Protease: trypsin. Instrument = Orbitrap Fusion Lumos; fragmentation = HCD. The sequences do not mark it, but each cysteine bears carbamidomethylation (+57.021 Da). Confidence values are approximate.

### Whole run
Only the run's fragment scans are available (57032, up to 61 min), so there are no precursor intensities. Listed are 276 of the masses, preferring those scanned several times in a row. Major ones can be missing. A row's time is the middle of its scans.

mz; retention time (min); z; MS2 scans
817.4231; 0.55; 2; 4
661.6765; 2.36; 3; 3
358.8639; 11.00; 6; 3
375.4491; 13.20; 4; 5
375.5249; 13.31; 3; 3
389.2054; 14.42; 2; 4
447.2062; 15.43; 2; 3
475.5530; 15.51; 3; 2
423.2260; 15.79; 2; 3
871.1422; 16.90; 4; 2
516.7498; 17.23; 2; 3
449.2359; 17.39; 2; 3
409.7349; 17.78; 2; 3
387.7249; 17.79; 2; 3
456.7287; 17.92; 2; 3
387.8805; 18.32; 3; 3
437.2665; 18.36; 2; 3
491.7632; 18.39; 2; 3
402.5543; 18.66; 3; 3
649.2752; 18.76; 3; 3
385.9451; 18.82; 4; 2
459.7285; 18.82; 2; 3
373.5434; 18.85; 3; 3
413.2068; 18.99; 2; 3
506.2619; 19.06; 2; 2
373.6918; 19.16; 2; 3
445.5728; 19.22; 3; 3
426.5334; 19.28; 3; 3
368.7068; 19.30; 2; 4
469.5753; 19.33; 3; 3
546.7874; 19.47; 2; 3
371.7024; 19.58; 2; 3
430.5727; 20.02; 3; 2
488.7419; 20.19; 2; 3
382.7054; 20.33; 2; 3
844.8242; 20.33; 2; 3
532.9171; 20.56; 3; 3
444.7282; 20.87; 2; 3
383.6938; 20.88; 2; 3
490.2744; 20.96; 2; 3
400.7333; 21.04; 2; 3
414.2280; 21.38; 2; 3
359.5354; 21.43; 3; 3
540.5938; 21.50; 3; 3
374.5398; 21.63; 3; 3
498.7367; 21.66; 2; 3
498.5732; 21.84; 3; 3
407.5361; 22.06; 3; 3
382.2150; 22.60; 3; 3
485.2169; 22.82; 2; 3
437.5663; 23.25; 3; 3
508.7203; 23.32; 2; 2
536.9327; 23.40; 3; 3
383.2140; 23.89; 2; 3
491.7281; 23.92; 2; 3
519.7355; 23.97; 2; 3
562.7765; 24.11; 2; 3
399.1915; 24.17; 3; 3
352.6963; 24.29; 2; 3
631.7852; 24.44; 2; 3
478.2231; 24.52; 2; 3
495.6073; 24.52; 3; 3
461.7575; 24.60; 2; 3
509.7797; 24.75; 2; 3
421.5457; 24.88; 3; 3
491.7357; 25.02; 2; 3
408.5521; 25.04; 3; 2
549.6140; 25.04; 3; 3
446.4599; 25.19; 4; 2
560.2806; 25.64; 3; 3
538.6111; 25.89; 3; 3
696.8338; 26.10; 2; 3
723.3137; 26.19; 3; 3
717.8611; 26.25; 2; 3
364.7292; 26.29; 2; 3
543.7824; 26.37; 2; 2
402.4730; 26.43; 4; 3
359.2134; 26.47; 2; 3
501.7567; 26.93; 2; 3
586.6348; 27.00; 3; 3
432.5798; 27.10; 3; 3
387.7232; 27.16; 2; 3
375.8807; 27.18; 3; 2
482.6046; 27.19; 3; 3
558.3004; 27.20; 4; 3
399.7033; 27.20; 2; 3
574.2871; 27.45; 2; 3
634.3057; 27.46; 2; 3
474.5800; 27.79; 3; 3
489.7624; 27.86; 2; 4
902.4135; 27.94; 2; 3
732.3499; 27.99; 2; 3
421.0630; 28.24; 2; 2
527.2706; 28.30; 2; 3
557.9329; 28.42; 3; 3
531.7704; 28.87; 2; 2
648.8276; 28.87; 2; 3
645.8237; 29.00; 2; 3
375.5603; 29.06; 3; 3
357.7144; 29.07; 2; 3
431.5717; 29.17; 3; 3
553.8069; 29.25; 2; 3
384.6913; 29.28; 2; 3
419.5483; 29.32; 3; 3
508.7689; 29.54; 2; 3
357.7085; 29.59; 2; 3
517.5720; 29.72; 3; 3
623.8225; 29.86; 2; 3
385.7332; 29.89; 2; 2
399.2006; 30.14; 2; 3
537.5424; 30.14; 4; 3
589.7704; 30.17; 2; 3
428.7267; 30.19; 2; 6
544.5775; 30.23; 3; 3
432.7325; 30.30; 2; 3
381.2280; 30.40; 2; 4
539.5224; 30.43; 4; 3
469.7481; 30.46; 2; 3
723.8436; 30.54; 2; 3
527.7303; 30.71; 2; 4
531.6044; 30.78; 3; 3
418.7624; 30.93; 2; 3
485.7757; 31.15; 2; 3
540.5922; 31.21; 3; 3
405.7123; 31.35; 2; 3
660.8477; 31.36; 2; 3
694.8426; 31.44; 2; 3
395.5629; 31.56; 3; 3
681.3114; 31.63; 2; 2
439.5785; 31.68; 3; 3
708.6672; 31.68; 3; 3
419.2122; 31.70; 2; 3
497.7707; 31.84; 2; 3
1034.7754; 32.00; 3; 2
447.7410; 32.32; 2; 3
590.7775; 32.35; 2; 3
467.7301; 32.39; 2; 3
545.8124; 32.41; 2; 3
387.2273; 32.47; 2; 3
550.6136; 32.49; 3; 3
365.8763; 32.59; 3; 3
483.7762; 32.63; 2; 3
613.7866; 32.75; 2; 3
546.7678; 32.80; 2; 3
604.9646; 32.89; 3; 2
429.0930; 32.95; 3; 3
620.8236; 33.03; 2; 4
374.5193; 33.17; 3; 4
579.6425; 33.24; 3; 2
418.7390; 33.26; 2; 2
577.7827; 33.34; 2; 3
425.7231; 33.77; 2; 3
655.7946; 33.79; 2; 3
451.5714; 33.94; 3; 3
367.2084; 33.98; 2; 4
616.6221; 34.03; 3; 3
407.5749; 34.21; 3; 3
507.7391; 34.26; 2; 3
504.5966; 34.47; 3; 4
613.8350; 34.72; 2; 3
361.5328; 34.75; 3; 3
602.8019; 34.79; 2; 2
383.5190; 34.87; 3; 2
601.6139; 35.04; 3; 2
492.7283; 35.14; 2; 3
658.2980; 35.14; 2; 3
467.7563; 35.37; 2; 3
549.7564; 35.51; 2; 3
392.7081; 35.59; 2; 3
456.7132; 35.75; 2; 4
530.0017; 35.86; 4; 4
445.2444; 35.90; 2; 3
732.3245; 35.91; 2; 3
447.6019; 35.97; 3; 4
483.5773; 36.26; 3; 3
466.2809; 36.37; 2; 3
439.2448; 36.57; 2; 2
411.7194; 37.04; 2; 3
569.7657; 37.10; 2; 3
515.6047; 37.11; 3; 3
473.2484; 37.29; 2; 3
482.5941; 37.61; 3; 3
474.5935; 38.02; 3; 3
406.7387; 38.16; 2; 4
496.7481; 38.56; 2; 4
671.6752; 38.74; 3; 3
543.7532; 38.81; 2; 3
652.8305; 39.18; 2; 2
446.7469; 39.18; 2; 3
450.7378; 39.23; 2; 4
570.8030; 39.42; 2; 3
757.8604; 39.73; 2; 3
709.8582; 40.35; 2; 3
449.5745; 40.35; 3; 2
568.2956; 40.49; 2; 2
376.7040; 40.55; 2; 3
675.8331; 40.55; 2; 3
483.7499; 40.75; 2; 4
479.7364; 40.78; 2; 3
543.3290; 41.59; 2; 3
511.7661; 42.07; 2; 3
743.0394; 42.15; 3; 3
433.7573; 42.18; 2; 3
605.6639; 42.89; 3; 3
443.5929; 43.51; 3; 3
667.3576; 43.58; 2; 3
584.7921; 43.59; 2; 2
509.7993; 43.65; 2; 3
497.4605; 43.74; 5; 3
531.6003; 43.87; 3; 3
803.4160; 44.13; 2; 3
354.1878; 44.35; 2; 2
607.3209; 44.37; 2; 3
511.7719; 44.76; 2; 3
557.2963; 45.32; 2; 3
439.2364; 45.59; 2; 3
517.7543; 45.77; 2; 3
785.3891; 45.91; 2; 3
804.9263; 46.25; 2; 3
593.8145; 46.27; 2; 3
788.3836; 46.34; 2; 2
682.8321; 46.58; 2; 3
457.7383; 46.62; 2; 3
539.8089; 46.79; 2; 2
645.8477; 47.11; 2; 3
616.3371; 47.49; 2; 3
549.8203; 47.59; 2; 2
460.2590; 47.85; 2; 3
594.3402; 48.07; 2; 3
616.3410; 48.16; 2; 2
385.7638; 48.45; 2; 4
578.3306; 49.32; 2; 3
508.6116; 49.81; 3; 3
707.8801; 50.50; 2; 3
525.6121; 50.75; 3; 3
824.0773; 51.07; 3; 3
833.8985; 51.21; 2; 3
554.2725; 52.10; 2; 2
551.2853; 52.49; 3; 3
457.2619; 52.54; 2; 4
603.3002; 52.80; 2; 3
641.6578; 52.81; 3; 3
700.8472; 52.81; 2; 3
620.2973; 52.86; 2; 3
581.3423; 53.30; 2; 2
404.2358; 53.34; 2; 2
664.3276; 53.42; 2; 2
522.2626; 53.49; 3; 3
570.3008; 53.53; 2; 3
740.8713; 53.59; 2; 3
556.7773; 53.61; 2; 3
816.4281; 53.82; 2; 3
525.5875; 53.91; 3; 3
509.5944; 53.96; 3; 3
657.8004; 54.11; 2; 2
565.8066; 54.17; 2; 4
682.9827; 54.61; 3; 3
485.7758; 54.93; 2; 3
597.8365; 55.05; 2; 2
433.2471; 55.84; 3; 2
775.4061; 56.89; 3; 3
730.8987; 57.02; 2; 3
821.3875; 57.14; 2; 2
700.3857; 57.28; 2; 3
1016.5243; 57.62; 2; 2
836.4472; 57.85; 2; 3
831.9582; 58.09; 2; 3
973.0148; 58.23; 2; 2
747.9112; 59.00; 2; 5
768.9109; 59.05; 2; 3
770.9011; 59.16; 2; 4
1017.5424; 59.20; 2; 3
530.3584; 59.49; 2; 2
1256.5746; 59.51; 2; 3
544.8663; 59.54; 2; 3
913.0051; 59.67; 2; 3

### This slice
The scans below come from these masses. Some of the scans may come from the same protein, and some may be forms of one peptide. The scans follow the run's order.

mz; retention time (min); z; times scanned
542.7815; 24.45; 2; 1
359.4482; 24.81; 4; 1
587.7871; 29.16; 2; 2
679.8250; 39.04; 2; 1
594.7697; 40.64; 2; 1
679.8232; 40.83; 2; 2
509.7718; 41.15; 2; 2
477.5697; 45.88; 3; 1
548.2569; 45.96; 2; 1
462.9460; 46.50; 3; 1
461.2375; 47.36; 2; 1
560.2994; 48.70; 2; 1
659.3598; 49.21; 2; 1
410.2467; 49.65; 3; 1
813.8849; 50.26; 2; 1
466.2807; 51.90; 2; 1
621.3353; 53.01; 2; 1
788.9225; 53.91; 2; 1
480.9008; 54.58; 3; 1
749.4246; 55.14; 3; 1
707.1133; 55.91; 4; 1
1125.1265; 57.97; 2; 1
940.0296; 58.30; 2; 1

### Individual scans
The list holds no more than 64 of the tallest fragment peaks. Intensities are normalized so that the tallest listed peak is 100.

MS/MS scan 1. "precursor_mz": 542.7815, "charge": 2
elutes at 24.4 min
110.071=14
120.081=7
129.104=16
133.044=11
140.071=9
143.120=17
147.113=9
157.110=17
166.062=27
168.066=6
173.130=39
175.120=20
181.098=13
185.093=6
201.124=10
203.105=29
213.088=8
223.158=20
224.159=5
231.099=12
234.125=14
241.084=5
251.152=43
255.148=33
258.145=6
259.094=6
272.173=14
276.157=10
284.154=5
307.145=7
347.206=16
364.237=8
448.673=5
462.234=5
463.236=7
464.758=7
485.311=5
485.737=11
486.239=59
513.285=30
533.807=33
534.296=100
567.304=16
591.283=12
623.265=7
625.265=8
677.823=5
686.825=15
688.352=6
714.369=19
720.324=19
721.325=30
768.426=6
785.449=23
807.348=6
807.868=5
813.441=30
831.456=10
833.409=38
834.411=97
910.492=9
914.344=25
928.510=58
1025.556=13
Assignments:
  110.071 immonium H
  157.110 y1-H2O
  175.120 y1
  223.158 a2
  224.159 a2 isotope
  251.152 b2
  347.206 y3
  364.237 b3
  462.234 y4
  485.737 y8^2
  486.239 y8^2 isotope
  591.283 y5
  720.324 y6
  721.325 y6 isotope
  833.409 y7
  834.411 y7 isotope
Match: IHLEEDTAR isolated at M+1
Probability correct: 0.99

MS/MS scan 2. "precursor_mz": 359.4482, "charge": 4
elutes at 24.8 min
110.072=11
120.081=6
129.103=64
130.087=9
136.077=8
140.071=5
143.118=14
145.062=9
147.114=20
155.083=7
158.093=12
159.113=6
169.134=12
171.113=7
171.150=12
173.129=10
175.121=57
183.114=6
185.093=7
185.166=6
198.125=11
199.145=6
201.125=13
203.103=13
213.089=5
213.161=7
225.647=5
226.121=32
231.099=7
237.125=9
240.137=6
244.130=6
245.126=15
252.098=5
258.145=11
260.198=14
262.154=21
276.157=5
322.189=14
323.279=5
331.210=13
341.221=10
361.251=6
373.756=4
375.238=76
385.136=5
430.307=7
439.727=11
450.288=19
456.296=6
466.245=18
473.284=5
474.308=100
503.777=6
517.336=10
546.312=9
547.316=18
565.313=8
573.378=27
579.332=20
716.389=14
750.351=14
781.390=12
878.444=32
Assignments:
  120.081 immonium F
  129.103 y1-H2O
  130.087 y1-NH3
  147.114 y1
  173.129 a2
  183.114 b2-H2O
  201.125 b2
  225.647 y3^2
  439.727 y7^2
  450.288 y3
  503.777 y8^2
  565.313 y4
  781.390 y6
  878.444 y7
Match: VTEVKPSEDFRK
Probability correct: 0.99

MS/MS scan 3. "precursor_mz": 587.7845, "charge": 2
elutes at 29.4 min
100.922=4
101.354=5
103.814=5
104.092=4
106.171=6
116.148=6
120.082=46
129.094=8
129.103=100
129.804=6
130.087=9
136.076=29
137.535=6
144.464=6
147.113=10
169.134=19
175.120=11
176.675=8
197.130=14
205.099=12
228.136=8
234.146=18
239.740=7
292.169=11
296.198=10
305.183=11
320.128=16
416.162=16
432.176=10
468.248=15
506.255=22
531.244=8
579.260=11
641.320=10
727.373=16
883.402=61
Assignments:
  129.103 y1-H2O
  130.087 y1-NH3
  136.076 immonium Y
  147.113 y1
  234.146 y2
  292.169 b2
  305.183 y3
  416.162 internal-DNW
  468.248 y4
  506.255 y8^2
  883.402 y7
Match: YKDNWYASK
Probability correct: 0.99

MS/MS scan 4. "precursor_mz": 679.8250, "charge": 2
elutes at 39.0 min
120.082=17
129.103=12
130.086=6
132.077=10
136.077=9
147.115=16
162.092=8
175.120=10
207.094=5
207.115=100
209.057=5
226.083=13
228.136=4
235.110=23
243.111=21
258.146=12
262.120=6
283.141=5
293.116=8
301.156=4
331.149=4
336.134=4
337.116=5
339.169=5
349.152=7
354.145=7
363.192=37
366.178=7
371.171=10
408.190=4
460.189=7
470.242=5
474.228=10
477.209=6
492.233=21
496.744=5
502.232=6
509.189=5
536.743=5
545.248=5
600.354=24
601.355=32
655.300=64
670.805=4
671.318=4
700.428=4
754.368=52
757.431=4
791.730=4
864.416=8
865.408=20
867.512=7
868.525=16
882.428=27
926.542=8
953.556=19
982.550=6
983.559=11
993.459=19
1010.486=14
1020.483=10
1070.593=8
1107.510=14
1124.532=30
Assignments:
  120.082 immonium F
  129.103 y1-H2O
  130.086 y1-NH3
  136.077 immonium Y
  147.115 y1
  207.115 a2
  228.136 internal-QV
  235.110 b2
  243.111 internal-NQ
  258.146 y2-H2O
  262.120 internal-FN
  293.116 internal-YE
  349.152 b3
  363.192 y3
  371.171 internal-NQQ
  460.189 b4-NH3
  470.242 internal-NQQV
  474.228 y4-H2O
  477.209 b4
  492.233 y4
  496.744 y8-H2O^2
  509.189 internal-YESQ(+0.98)
  655.300 y5
  754.368 y6
  864.416 y7-H2O
  865.408 y7-NH3
  882.428 y7
  993.459 y8-NH3
  1010.486 y8
  1107.510 y9-NH3
  1124.532 y9
Match: SFNQQVYESQ(+0.98)K
Probability correct: 0.98

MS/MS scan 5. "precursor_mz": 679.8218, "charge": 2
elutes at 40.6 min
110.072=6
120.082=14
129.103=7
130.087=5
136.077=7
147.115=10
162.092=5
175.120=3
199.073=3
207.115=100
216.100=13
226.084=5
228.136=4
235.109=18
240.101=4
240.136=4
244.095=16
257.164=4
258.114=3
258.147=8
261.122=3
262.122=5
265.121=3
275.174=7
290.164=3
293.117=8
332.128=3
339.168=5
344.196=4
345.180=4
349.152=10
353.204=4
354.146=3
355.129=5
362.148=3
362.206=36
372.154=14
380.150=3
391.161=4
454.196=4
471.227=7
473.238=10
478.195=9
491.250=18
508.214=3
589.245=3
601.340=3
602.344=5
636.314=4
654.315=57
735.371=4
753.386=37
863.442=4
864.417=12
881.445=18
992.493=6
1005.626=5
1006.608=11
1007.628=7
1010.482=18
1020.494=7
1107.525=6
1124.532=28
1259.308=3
Same precursor as scan 4, but 2 min later. A modification may sit on another residue here, which would move the fragments between the two sites. The peaks in common include scan 4's b2, b3, y1, y8 and y9.
Assignments:
  120.082 immonium F
  129.103 y1-H2O
  130.087 y1-NH3
  136.077 immonium Y
  147.115 y1
  207.115 a2
  216.100 internal-SQ
  228.136 internal-QV
  235.109 b2
  244.095 internal-NQ(+0.98)
  257.164 y2-H2O
  258.147 y2-NH3
  262.122 internal-FN
  265.121 internal-YE-CO
  275.174 y2
  293.117 internal-YE
  332.128 b3-NH3
  344.196 y3-H2O
  345.180 y3-NH3
  349.152 b3
  362.206 y3
  372.154 internal-NQ(+0.98)Q
  380.150 internal-YES
  391.161 internal-FNQ(+0.98)
  471.227 internal-NQ(+0.98)QV
  473.238 y4-H2O
  478.195 b4
  491.250 y4
  654.315 y5
  735.371 y6-H2O
  753.386 y6
  863.442 y7-H2O
  864.417 y7-NH3
  881.445 y7
  1010.482 y8
  1124.532 y9
Match: SFNQ(+0.98)QVYESQK
Probability correct: 0.99

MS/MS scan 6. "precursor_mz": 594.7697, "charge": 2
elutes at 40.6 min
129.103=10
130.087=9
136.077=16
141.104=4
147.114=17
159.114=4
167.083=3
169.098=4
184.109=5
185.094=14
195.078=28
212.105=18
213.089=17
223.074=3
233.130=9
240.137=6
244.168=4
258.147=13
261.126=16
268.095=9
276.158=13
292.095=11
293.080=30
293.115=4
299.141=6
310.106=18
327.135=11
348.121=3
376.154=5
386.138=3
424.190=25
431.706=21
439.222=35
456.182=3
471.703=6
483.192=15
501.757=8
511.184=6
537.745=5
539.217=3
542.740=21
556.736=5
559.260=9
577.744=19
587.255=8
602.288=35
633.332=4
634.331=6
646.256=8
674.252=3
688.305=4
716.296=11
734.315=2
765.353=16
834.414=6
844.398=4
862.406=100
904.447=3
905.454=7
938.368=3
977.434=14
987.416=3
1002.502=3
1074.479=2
Assignments:
  129.103 y1-H2O
  130.087 y1-NH3
  136.077 immonium Y
  147.114 y1
  184.109 a2
  185.094 internal-PD-CO
  195.078 b2-NH3
  212.105 b2
  213.089 internal-PD
  233.130 internal-PY-CO
  258.147 y2-H2O
  261.126 internal-PY
  276.158 y2
  293.115 internal-YE
  299.141 a3
  310.106 b3-NH3
  327.135 b3
  376.154 internal-DPY
  424.190 b4
  431.706 y6^2
  439.222 y3
  456.182 internal-YYE
  537.745 y8^2
  539.217 internal-DPYY
  559.260 a5
  587.255 b5
  602.288 y4
  716.296 internal-PYYYE
  765.353 y5
  844.398 y6-H2O
  862.406 y6
  977.434 y7
  1074.479 y8
Match: NPDPYYYEK
Probability correct: 0.99

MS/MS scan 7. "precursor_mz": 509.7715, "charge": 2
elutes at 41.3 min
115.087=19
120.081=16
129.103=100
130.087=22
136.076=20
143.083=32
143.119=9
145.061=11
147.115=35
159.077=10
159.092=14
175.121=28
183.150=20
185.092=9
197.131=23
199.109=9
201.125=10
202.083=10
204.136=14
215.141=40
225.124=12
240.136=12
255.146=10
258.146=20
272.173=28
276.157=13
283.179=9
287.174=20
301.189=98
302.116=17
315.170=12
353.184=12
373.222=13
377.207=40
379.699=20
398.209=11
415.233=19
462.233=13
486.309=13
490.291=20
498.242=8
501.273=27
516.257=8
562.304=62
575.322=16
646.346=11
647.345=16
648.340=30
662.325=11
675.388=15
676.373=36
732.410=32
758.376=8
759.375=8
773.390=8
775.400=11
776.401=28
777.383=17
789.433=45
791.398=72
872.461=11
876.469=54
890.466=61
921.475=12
Assignments:
  115.087 a2
  120.081 immonium F
  129.103 y1-H2O
  130.087 y1-NH3
  143.083 b2
  147.115 y1
  202.083 internal-SGG
  204.136 y2
  283.179 y3-H2O
  301.189 y3
  315.170 internal-SGGI
  398.209 y4-NH3
  415.233 y4
  562.304 y5
  675.388 y6
  732.410 y7
  789.433 y8
  876.469 y9
Match: AASGGIFNPGK
Probability correct: 0.99
Looks chimeric with: KVDWLTEK, 2+, precursor 509.79. Ions: y2 276.157, y3 377.207, y4 490.291, y5 676.373, y6 791.398, b7 872.461, y7 890.466

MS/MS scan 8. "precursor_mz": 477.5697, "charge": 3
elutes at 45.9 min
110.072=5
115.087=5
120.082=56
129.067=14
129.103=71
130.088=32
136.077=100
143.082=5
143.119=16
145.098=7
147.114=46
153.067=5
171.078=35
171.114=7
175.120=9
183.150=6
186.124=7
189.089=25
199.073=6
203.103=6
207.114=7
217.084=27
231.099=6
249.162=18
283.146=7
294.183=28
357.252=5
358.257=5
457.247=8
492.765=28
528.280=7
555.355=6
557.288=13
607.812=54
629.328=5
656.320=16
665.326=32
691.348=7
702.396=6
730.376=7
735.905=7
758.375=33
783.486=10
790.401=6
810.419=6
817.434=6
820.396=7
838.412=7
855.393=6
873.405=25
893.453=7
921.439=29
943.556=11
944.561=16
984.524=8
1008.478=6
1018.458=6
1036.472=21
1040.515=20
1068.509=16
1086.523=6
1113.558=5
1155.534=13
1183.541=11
Assignments:
  120.082 immonium F
  129.103 y1-H2O
  130.088 y1-NH3
  136.077 immonium Y
  147.114 y1
  189.089 a2
  199.073 b2-H2O
  203.103 internal-TE-CO
  217.084 b2
  231.099 internal-TE
  294.183 y2
  457.247 y3
  492.765 y7^2
  528.280 internal-ELRE
  557.288 y8^2
  607.812 y9^2
  656.320 y10-H2O^2
  665.326 y10^2
  984.524 y7
  1113.558 y8
Match: TDTELREEYFK
Probability correct: 0.99

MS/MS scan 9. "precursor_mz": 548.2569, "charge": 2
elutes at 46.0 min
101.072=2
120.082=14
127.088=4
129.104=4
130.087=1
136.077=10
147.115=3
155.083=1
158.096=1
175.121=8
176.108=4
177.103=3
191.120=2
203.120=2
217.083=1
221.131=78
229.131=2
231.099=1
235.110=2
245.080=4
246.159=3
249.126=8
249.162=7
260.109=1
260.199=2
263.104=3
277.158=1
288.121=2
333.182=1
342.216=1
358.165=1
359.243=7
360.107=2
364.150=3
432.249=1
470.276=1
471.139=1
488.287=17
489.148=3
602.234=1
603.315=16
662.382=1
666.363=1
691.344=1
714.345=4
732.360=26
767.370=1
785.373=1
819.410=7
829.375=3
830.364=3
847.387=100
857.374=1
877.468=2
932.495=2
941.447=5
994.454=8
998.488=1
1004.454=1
Assignments:
  120.082 immonium F
  158.096 y1-NH3
  175.121 y1
  217.083 internal-DE-CO
  221.131 a2
  229.131 y2-NH3
  235.110 internal-FD-CO
  245.080 internal-DE
  246.159 y2
  249.126 b2
  263.104 internal-FD
  342.216 y3-NH3
  358.165 internal-DEL
  359.243 y3
  360.107 internal-DED
  364.150 b3
  470.276 y4-H2O
  488.287 y4
  489.148 internal-DEDE
  603.315 y5
  714.345 y6-H2O
  732.360 y6
  829.375 y7-H2O
  830.364 y7-NH3
  847.387 y7
  994.454 y8
Match: TFDEDELAR
Probability correct: 0.99

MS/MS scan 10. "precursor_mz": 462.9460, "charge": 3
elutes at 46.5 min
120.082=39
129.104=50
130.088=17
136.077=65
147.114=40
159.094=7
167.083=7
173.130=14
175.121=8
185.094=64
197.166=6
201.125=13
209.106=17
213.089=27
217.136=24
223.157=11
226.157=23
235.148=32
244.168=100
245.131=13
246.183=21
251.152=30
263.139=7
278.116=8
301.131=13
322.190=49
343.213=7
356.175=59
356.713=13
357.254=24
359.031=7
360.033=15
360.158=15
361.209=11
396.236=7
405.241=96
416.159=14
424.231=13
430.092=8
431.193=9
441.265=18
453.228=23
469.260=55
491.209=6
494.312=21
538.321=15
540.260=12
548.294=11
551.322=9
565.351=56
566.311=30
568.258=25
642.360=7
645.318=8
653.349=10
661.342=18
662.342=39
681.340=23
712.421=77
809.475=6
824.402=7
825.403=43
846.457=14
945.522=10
Assignments:
  120.082 immonium F
  129.104 y1-H2O
  130.088 y1-NH3
  147.114 y1
  551.322 y5
  846.457 y8
  945.522 y9
Match: KISIVASHGIFSK
Probability correct: 0.75
Looks chimeric with: DPFAHLPK, 2+, precursor 462.76. Ions: b2 213.089, y2 244.168, b3 360.158, b4 431.193, y4 494.312, b6 681.340

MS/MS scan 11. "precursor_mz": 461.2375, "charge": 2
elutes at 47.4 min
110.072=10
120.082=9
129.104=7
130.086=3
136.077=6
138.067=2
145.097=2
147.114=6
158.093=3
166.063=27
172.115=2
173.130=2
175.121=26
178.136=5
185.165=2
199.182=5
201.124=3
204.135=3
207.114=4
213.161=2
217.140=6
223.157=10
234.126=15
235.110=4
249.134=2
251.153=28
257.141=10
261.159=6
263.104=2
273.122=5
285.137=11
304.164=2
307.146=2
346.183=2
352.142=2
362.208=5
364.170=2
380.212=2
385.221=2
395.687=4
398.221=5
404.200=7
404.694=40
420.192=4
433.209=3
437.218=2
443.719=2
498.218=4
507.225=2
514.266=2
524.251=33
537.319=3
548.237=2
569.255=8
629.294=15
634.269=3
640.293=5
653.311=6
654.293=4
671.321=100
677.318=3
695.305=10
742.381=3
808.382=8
Assignments:
  110.072 immonium H
  120.082 immonium F
  158.093 y1-NH3
  175.121 y1
  207.114 internal-FS-CO
  223.157 a2
  234.126 b4-H2O^2
  235.110 internal-FS
  251.153 b2
  257.141 internal-HF-CO
  263.104 internal-FD
  273.122 y2-NH3
  285.137 internal-HF
  380.212 b3-H2O
  395.687 y6-H2O^2
  398.221 b3
  404.694 y6^2
  420.192 y3-NH3
  437.218 y3
  507.225 y4-NH3
  524.251 y4
  653.311 y5-H2O
  654.293 y5-NH3
  671.321 y5
  808.382 y6
Match: IHFSFDR
Probability correct: 0.99

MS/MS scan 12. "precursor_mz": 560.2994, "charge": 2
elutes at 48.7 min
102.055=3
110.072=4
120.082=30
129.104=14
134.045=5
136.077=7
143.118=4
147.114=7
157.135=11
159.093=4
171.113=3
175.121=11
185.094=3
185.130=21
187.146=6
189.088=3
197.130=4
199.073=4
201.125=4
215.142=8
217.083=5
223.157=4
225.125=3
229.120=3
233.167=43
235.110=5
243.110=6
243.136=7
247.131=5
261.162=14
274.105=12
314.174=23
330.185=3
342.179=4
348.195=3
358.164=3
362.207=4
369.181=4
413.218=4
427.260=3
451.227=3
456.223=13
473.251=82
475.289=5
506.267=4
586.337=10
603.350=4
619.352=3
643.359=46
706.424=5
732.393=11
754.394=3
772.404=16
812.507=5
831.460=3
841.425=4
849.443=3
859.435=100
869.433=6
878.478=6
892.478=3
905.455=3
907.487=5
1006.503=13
Assignments:
  102.055 immonium E
  120.082 immonium F
  143.118 internal-GI-CO
  171.113 internal-GI
  175.121 y1
  185.094 internal-PS
  189.088 internal-SE-CO
  199.073 internal-SE-H2O
  217.083 internal-SE
  233.167 a2
  235.110 internal-FS
  261.162 b2
  274.105 internal-SEG
  330.185 b3-H2O
  348.195 b3
  456.223 y4-NH3
  473.251 y4
  586.337 y5
  643.359 y6
  754.394 y7-H2O
  772.404 y7
  841.425 y8-H2O
  859.435 y8
  1006.503 y9
Match: LFSEGIPSNR
Probability correct: 0.99

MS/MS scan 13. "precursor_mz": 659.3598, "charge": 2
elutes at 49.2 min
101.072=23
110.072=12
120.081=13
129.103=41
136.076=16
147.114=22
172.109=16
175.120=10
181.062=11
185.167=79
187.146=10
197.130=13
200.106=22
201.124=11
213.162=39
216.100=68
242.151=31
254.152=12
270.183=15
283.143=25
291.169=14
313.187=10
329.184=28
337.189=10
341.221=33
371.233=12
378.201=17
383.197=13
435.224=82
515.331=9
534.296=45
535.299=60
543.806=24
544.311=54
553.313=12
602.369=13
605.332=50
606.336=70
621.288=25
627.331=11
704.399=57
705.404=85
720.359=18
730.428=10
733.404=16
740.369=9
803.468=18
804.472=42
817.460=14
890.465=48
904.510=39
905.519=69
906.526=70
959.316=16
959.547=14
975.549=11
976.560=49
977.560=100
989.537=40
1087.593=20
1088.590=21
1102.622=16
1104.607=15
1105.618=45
Assignments:
  101.072 immonium Q
  129.103 y1-H2O
  147.114 y1
  216.100 b2
  291.169 y3
  329.184 b3
  435.224 y5
  621.288 y7
  720.359 y8
  890.465 y10
  989.537 y11
  1102.622 y12
Match: SQIVGLVGESGSGK
Probability correct: 0.99
Looks chimeric with: VLQATVVAVGSGSK, 2+, precursor 658.39. Ions: b2 213.162, b3 341.221, y4 378.201, y6 534.296, y7 605.332, y8 704.399, y9 803.468, y11 975.549

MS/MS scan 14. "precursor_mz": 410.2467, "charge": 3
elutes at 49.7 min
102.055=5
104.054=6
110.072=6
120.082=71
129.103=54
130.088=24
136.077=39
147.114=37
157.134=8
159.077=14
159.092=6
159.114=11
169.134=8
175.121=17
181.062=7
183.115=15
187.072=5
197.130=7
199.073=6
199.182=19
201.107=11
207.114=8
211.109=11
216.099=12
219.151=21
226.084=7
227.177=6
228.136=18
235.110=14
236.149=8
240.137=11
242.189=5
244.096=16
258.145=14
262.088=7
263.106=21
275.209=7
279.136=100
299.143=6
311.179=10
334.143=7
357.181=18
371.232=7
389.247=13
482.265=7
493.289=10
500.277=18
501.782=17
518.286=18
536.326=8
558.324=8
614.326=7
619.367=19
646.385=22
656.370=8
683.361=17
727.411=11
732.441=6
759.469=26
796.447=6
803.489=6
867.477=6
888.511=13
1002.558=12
Assignments:
  102.055 immonium E
  129.103 y1-H2O
  130.088 y1-NH3
  147.114 y1
  199.182 a2
  227.177 b2
  258.145 y2-H2O
  357.181 internal-LNE
  371.232 y3-H2O
  389.247 y3
  500.277 y4-H2O
  501.782 y8^2
  518.286 y4
  558.324 y9^2
  646.385 y5
  759.469 y6
  888.511 y7
  1002.558 y8
Match: ILNELKEIEK
Probability correct: 0.99

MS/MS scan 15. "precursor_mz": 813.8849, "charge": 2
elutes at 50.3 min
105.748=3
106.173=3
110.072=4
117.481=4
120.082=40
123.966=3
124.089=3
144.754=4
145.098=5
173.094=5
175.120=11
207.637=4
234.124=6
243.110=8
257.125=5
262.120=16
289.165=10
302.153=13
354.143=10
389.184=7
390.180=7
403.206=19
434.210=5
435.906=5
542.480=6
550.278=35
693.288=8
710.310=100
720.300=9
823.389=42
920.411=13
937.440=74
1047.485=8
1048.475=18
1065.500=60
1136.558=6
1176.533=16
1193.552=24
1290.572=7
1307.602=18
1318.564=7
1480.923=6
Assignments:
  120.082 immonium F
  145.098 a2
  173.094 b2
  175.120 y1
  234.124 internal-FN-CO
  243.110 internal-NQ
  257.125 internal-QQ
  262.120 internal-FN
  289.165 y2
  302.153 b3-H2O
  390.180 internal-FNQ
  403.206 y3
  434.210 b4
  550.278 y4
  693.288 y5-NH3
  710.310 y5
  823.389 y6
  920.411 y7-NH3
  937.440 y7
  1048.475 y8-NH3
  1065.500 y8
  1176.533 y9-NH3
  1193.552 y9
  1290.572 y10-NH3
  1307.602 y10
Match: ATFNQQNICFNNR
Probability correct: 0.99

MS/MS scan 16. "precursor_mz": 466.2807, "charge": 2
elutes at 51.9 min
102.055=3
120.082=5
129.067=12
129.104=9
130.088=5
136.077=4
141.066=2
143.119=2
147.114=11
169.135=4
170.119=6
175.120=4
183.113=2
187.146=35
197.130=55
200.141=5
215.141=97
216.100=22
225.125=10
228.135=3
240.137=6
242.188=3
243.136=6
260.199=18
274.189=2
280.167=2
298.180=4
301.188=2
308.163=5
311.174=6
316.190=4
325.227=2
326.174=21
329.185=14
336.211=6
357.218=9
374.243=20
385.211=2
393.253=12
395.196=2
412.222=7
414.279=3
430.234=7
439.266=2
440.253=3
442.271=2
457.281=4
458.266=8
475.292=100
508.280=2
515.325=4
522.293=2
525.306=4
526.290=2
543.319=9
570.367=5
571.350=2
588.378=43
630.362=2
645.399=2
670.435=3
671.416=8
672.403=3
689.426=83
Assignments:
  102.055 a1
  129.104 y1-H2O
  130.088 y1-NH3
  147.114 y1
  200.141 internal-NL-CO
  215.141 a2
  216.100 internal-TN
  225.125 b2-H2O
  228.135 internal-NL
  242.188 y2-H2O
  243.136 b2
  260.199 y2
  311.174 internal-LTN-H2O
  316.190 a3
  326.174 b3-H2O
  329.185 internal-LTN
  336.211 y6-H2O^2
  357.218 y3-NH3
  374.243 y3
  430.234 internal-TLTN
  442.271 internal-LTNL
  457.281 y4-H2O
  458.266 y4-NH3
  475.292 y4
  570.367 y5-H2O
  571.350 y5-NH3
  588.378 y5
  671.416 y6-H2O
  672.403 y6-NH3
  689.426 y6
Match: EITLTNLK
Probability correct: 0.99

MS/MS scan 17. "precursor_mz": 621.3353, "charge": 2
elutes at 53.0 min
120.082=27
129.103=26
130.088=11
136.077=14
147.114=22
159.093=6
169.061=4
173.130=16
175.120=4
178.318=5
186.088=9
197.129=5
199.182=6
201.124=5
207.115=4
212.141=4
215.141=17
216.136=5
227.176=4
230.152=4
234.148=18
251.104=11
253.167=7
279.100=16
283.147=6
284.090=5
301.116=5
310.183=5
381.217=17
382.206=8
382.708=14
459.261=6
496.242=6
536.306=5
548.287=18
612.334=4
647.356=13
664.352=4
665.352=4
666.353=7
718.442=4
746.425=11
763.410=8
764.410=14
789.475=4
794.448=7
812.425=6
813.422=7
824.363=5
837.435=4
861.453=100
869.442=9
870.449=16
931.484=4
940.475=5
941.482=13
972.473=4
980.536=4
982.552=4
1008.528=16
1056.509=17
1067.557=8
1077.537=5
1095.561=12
Assignments:
  120.082 immonium F
  129.103 y1-H2O
  130.088 y1-NH3
  136.077 immonium Y
  147.114 y1
  216.136 y2-H2O
  234.148 y2
  251.104 internal-YD-CO
  253.167 b2-NH3
  279.100 internal-YD
  381.217 y3
  496.242 y4
  548.287 b4
  612.334 precursor-H2O^2
  647.356 b5
  746.425 b6
  861.453 b7
  972.473 y8
  1008.528 b8
  1067.557 a9
  1077.537 b9-H2O
  1095.561 b9
Match: LRYDVVDFSK
Probability correct: 0.99

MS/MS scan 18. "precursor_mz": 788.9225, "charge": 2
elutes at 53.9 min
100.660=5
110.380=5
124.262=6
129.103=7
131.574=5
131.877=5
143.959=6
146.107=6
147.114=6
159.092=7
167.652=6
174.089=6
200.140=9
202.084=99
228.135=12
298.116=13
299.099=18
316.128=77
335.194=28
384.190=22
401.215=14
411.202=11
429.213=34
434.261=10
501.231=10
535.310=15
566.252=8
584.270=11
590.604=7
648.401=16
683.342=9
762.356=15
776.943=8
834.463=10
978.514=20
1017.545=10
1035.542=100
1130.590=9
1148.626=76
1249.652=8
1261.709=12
Assignments:
  129.103 y1-H2O
  147.114 y1
  174.089 a2
  200.140 internal-NI-CO
  202.084 b2
  228.135 internal-NI
  298.116 b3-H2O
  299.099 b3-NH3
  316.128 b3
  335.194 y3
  401.215 a4
  411.202 b4-H2O
  429.213 b4
  434.261 y4
  535.310 y5
  648.401 y6
  834.463 y8
  978.514 y10
  1035.542 y11
  1148.626 y12
  1261.709 y13
Match: NSNIIGGSADLTVSTK
Probability correct: 0.99

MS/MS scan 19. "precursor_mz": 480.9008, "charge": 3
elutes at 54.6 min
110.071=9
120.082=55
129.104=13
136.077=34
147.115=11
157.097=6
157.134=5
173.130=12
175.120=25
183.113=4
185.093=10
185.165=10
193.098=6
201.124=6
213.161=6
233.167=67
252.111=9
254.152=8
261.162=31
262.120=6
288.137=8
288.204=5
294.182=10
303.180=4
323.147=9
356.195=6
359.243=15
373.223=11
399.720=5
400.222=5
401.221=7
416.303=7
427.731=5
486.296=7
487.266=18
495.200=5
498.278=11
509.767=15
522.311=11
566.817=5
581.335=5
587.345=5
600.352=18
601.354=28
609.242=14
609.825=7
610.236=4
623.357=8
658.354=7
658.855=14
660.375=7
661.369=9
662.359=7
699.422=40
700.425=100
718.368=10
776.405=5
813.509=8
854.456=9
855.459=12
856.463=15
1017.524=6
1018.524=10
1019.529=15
Assignments:
  110.071 immonium H
  120.082 immonium F
  129.104 y1-H2O
  136.077 immonium Y
  147.115 y1
  252.111 b2
  294.182 y2
  323.147 b3
  495.200 b5
  498.278 y4
  609.242 b6
  718.368 y6
Match: NHADGNLGYGFFK isolated at M+1
Probability correct: 0.90

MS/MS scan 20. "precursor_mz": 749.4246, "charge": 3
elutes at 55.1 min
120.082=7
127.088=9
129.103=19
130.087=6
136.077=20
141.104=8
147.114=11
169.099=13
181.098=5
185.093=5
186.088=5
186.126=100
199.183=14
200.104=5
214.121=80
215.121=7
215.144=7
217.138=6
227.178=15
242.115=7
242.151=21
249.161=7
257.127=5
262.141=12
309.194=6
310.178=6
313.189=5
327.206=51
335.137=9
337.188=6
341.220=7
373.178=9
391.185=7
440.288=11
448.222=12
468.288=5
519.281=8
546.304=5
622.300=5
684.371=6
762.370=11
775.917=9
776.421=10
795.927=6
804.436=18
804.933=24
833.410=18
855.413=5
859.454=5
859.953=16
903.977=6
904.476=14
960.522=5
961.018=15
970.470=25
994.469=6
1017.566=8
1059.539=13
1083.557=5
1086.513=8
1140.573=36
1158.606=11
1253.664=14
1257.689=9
Assignments:
  129.103 y1-H2O
  130.087 y1-NH3
  147.114 y1
  185.093 internal-PS
  186.088 internal-QG
  186.126 a2
  199.183 internal-IL-CO
  200.104 internal-AQ
  214.121 b2
  227.178 internal-IL
  242.115 internal-GPS
  257.127 internal-AQG
  262.141 y2
  309.194 b3-H2O
  310.178 b3-NH3
  313.189 internal-LAQ
  327.206 b3
  373.178 y3-H2O
  391.185 y3
  440.288 b4
  468.288 internal-PSLIG
  519.281 y4
  762.370 y6
  775.917 y14^2
  776.421 y14^2 isotope
  795.927 y15-NH3^2
  804.436 y15^2
  804.933 y15^2 isotope
  833.410 y7
  859.454 y16-H2O^2
  859.953 y16-NH3^2
  903.977 y17^2
  960.522 y18^2
  970.470 y8
  1083.557 y9
  1140.573 y10
  1253.664 y11
Match: NVILAQGPSLIGIHANEKEDK
Probability correct: 0.90

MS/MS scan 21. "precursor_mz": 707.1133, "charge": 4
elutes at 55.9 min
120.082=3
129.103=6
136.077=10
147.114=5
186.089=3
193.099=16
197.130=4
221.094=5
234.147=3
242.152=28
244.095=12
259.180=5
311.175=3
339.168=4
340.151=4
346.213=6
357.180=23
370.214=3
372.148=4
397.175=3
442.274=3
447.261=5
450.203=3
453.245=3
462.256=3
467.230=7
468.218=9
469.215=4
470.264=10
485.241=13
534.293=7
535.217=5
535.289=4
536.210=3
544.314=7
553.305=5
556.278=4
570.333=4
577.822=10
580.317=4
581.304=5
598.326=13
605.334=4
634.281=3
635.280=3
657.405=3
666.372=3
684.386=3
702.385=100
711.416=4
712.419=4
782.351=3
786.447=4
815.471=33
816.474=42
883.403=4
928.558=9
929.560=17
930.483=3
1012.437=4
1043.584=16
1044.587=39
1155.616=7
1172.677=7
Assignments:
  120.082 immonium F
  129.103 y1-H2O
  136.077 immonium Y
  147.114 y1
  193.099 a2
  221.094 b2
  234.147 y2
  311.175 internal-PNV
  447.261 y4
  453.245 y8-H2O^2
  462.256 y8^2
  469.215 b13^3
  544.314 y5
  657.405 y6
  702.385 y13-NH3^2
  786.447 y7
  930.483 y18^2
Match: GYGQYFLHSTGHGLGIDVHELPNVSK
Probability correct: 0.90
Looks chimeric with: GALQNIIPASTGAAK, 2+, precursor 706.40. Ions: b3 242.152, y4 346.213, b4 370.214, y6 534.293, y7 605.334, y9 815.471, y10 928.558

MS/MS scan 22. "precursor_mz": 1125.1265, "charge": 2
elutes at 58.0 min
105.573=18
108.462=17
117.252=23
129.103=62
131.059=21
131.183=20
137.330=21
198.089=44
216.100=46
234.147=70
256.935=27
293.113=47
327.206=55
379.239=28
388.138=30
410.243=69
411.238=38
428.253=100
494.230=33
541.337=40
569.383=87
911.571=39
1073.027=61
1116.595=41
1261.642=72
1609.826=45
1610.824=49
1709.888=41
Assignments:
  129.103 y1-H2O
  198.089 internal-NT-H2O
  216.100 internal-NT
  234.147 y2
  327.206 b3
  388.138 internal-EEE
  410.243 b4-H2O
  428.253 b4
  494.230 y4
  541.337 b5
  1116.595 precursor-NH3^2
  1261.642 y11
  1609.826 y14
  1610.824 y14 isotope
Match: IVNTIVGYKPLSVLEEEMSK
Probability correct: 0.90

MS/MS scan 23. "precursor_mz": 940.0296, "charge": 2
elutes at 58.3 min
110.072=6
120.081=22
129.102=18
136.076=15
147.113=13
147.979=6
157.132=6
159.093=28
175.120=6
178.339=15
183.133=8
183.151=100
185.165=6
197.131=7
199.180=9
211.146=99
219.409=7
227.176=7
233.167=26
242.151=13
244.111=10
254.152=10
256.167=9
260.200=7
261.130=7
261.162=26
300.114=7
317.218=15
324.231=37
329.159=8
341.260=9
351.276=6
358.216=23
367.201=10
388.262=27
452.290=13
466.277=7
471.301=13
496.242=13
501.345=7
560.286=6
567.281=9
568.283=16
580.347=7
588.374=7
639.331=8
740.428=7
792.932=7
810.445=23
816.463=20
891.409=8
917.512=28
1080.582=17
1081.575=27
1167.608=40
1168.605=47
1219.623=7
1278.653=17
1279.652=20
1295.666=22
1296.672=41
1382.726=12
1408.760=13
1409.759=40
Assignments:
  120.081 immonium F
  129.102 y1-H2O
  136.076 immonium Y
  147.113 y1
  233.167 a2
  242.151 internal-IAG
  260.200 y2
  261.162 b2
  317.218 y3
  324.231 internal-PII
  358.216 b3
  388.262 y4
  452.290 internal-PIIQ
  471.301 b4
  501.345 y5
  588.374 y6
  639.331 y12-H2O^2
  816.463 y8
  917.512 y9
  1080.582 y10
  1167.608 y11
  1168.605 y11 isotope
  1278.653 y12-NH3
  1279.652 y12-NH3 isotope
  1295.666 y12
  1408.760 y13
Match: LFPIIQSYTNNSIAGLK
Probability correct: 0.99

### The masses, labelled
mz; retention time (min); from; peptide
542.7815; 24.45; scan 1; IHLEEDTAR isolated at M+1
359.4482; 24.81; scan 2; VTEVKPSEDFRK
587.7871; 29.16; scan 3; YKDNWYASK
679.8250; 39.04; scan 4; SFNQQVYESQ(+0.98)K
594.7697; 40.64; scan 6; NPDPYYYEK
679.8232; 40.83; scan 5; SFNQ(+0.98)QVYESQK
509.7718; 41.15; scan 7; AASGGIFNPGK
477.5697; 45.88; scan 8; TDTELREEYFK
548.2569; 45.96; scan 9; TFDEDELAR
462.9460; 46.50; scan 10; KISIVASHGIFSK (uncertain)
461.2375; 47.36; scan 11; IHFSFDR
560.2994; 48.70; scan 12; LFSEGIPSNR
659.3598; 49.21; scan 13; SQIVGLVGESGSGK
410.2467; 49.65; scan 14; ILNELKEIEK
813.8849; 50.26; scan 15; ATFNQQNICFNNR
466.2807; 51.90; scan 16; EITLTNLK
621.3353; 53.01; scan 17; LRYDVVDFSK
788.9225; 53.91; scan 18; NSNIIGGSADLTVSTK
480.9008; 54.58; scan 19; NHADGNLGYGFFK isolated at M+1
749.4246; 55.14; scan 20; NVILAQGPSLIGIHANEKEDK
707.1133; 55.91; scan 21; GYGQYFLHSTGHGLGIDVHELPNVSK
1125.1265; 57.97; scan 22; IVNTIVGYKPLSVLEEEMSK
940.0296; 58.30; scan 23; LFPIIQSYTNNSIAGLK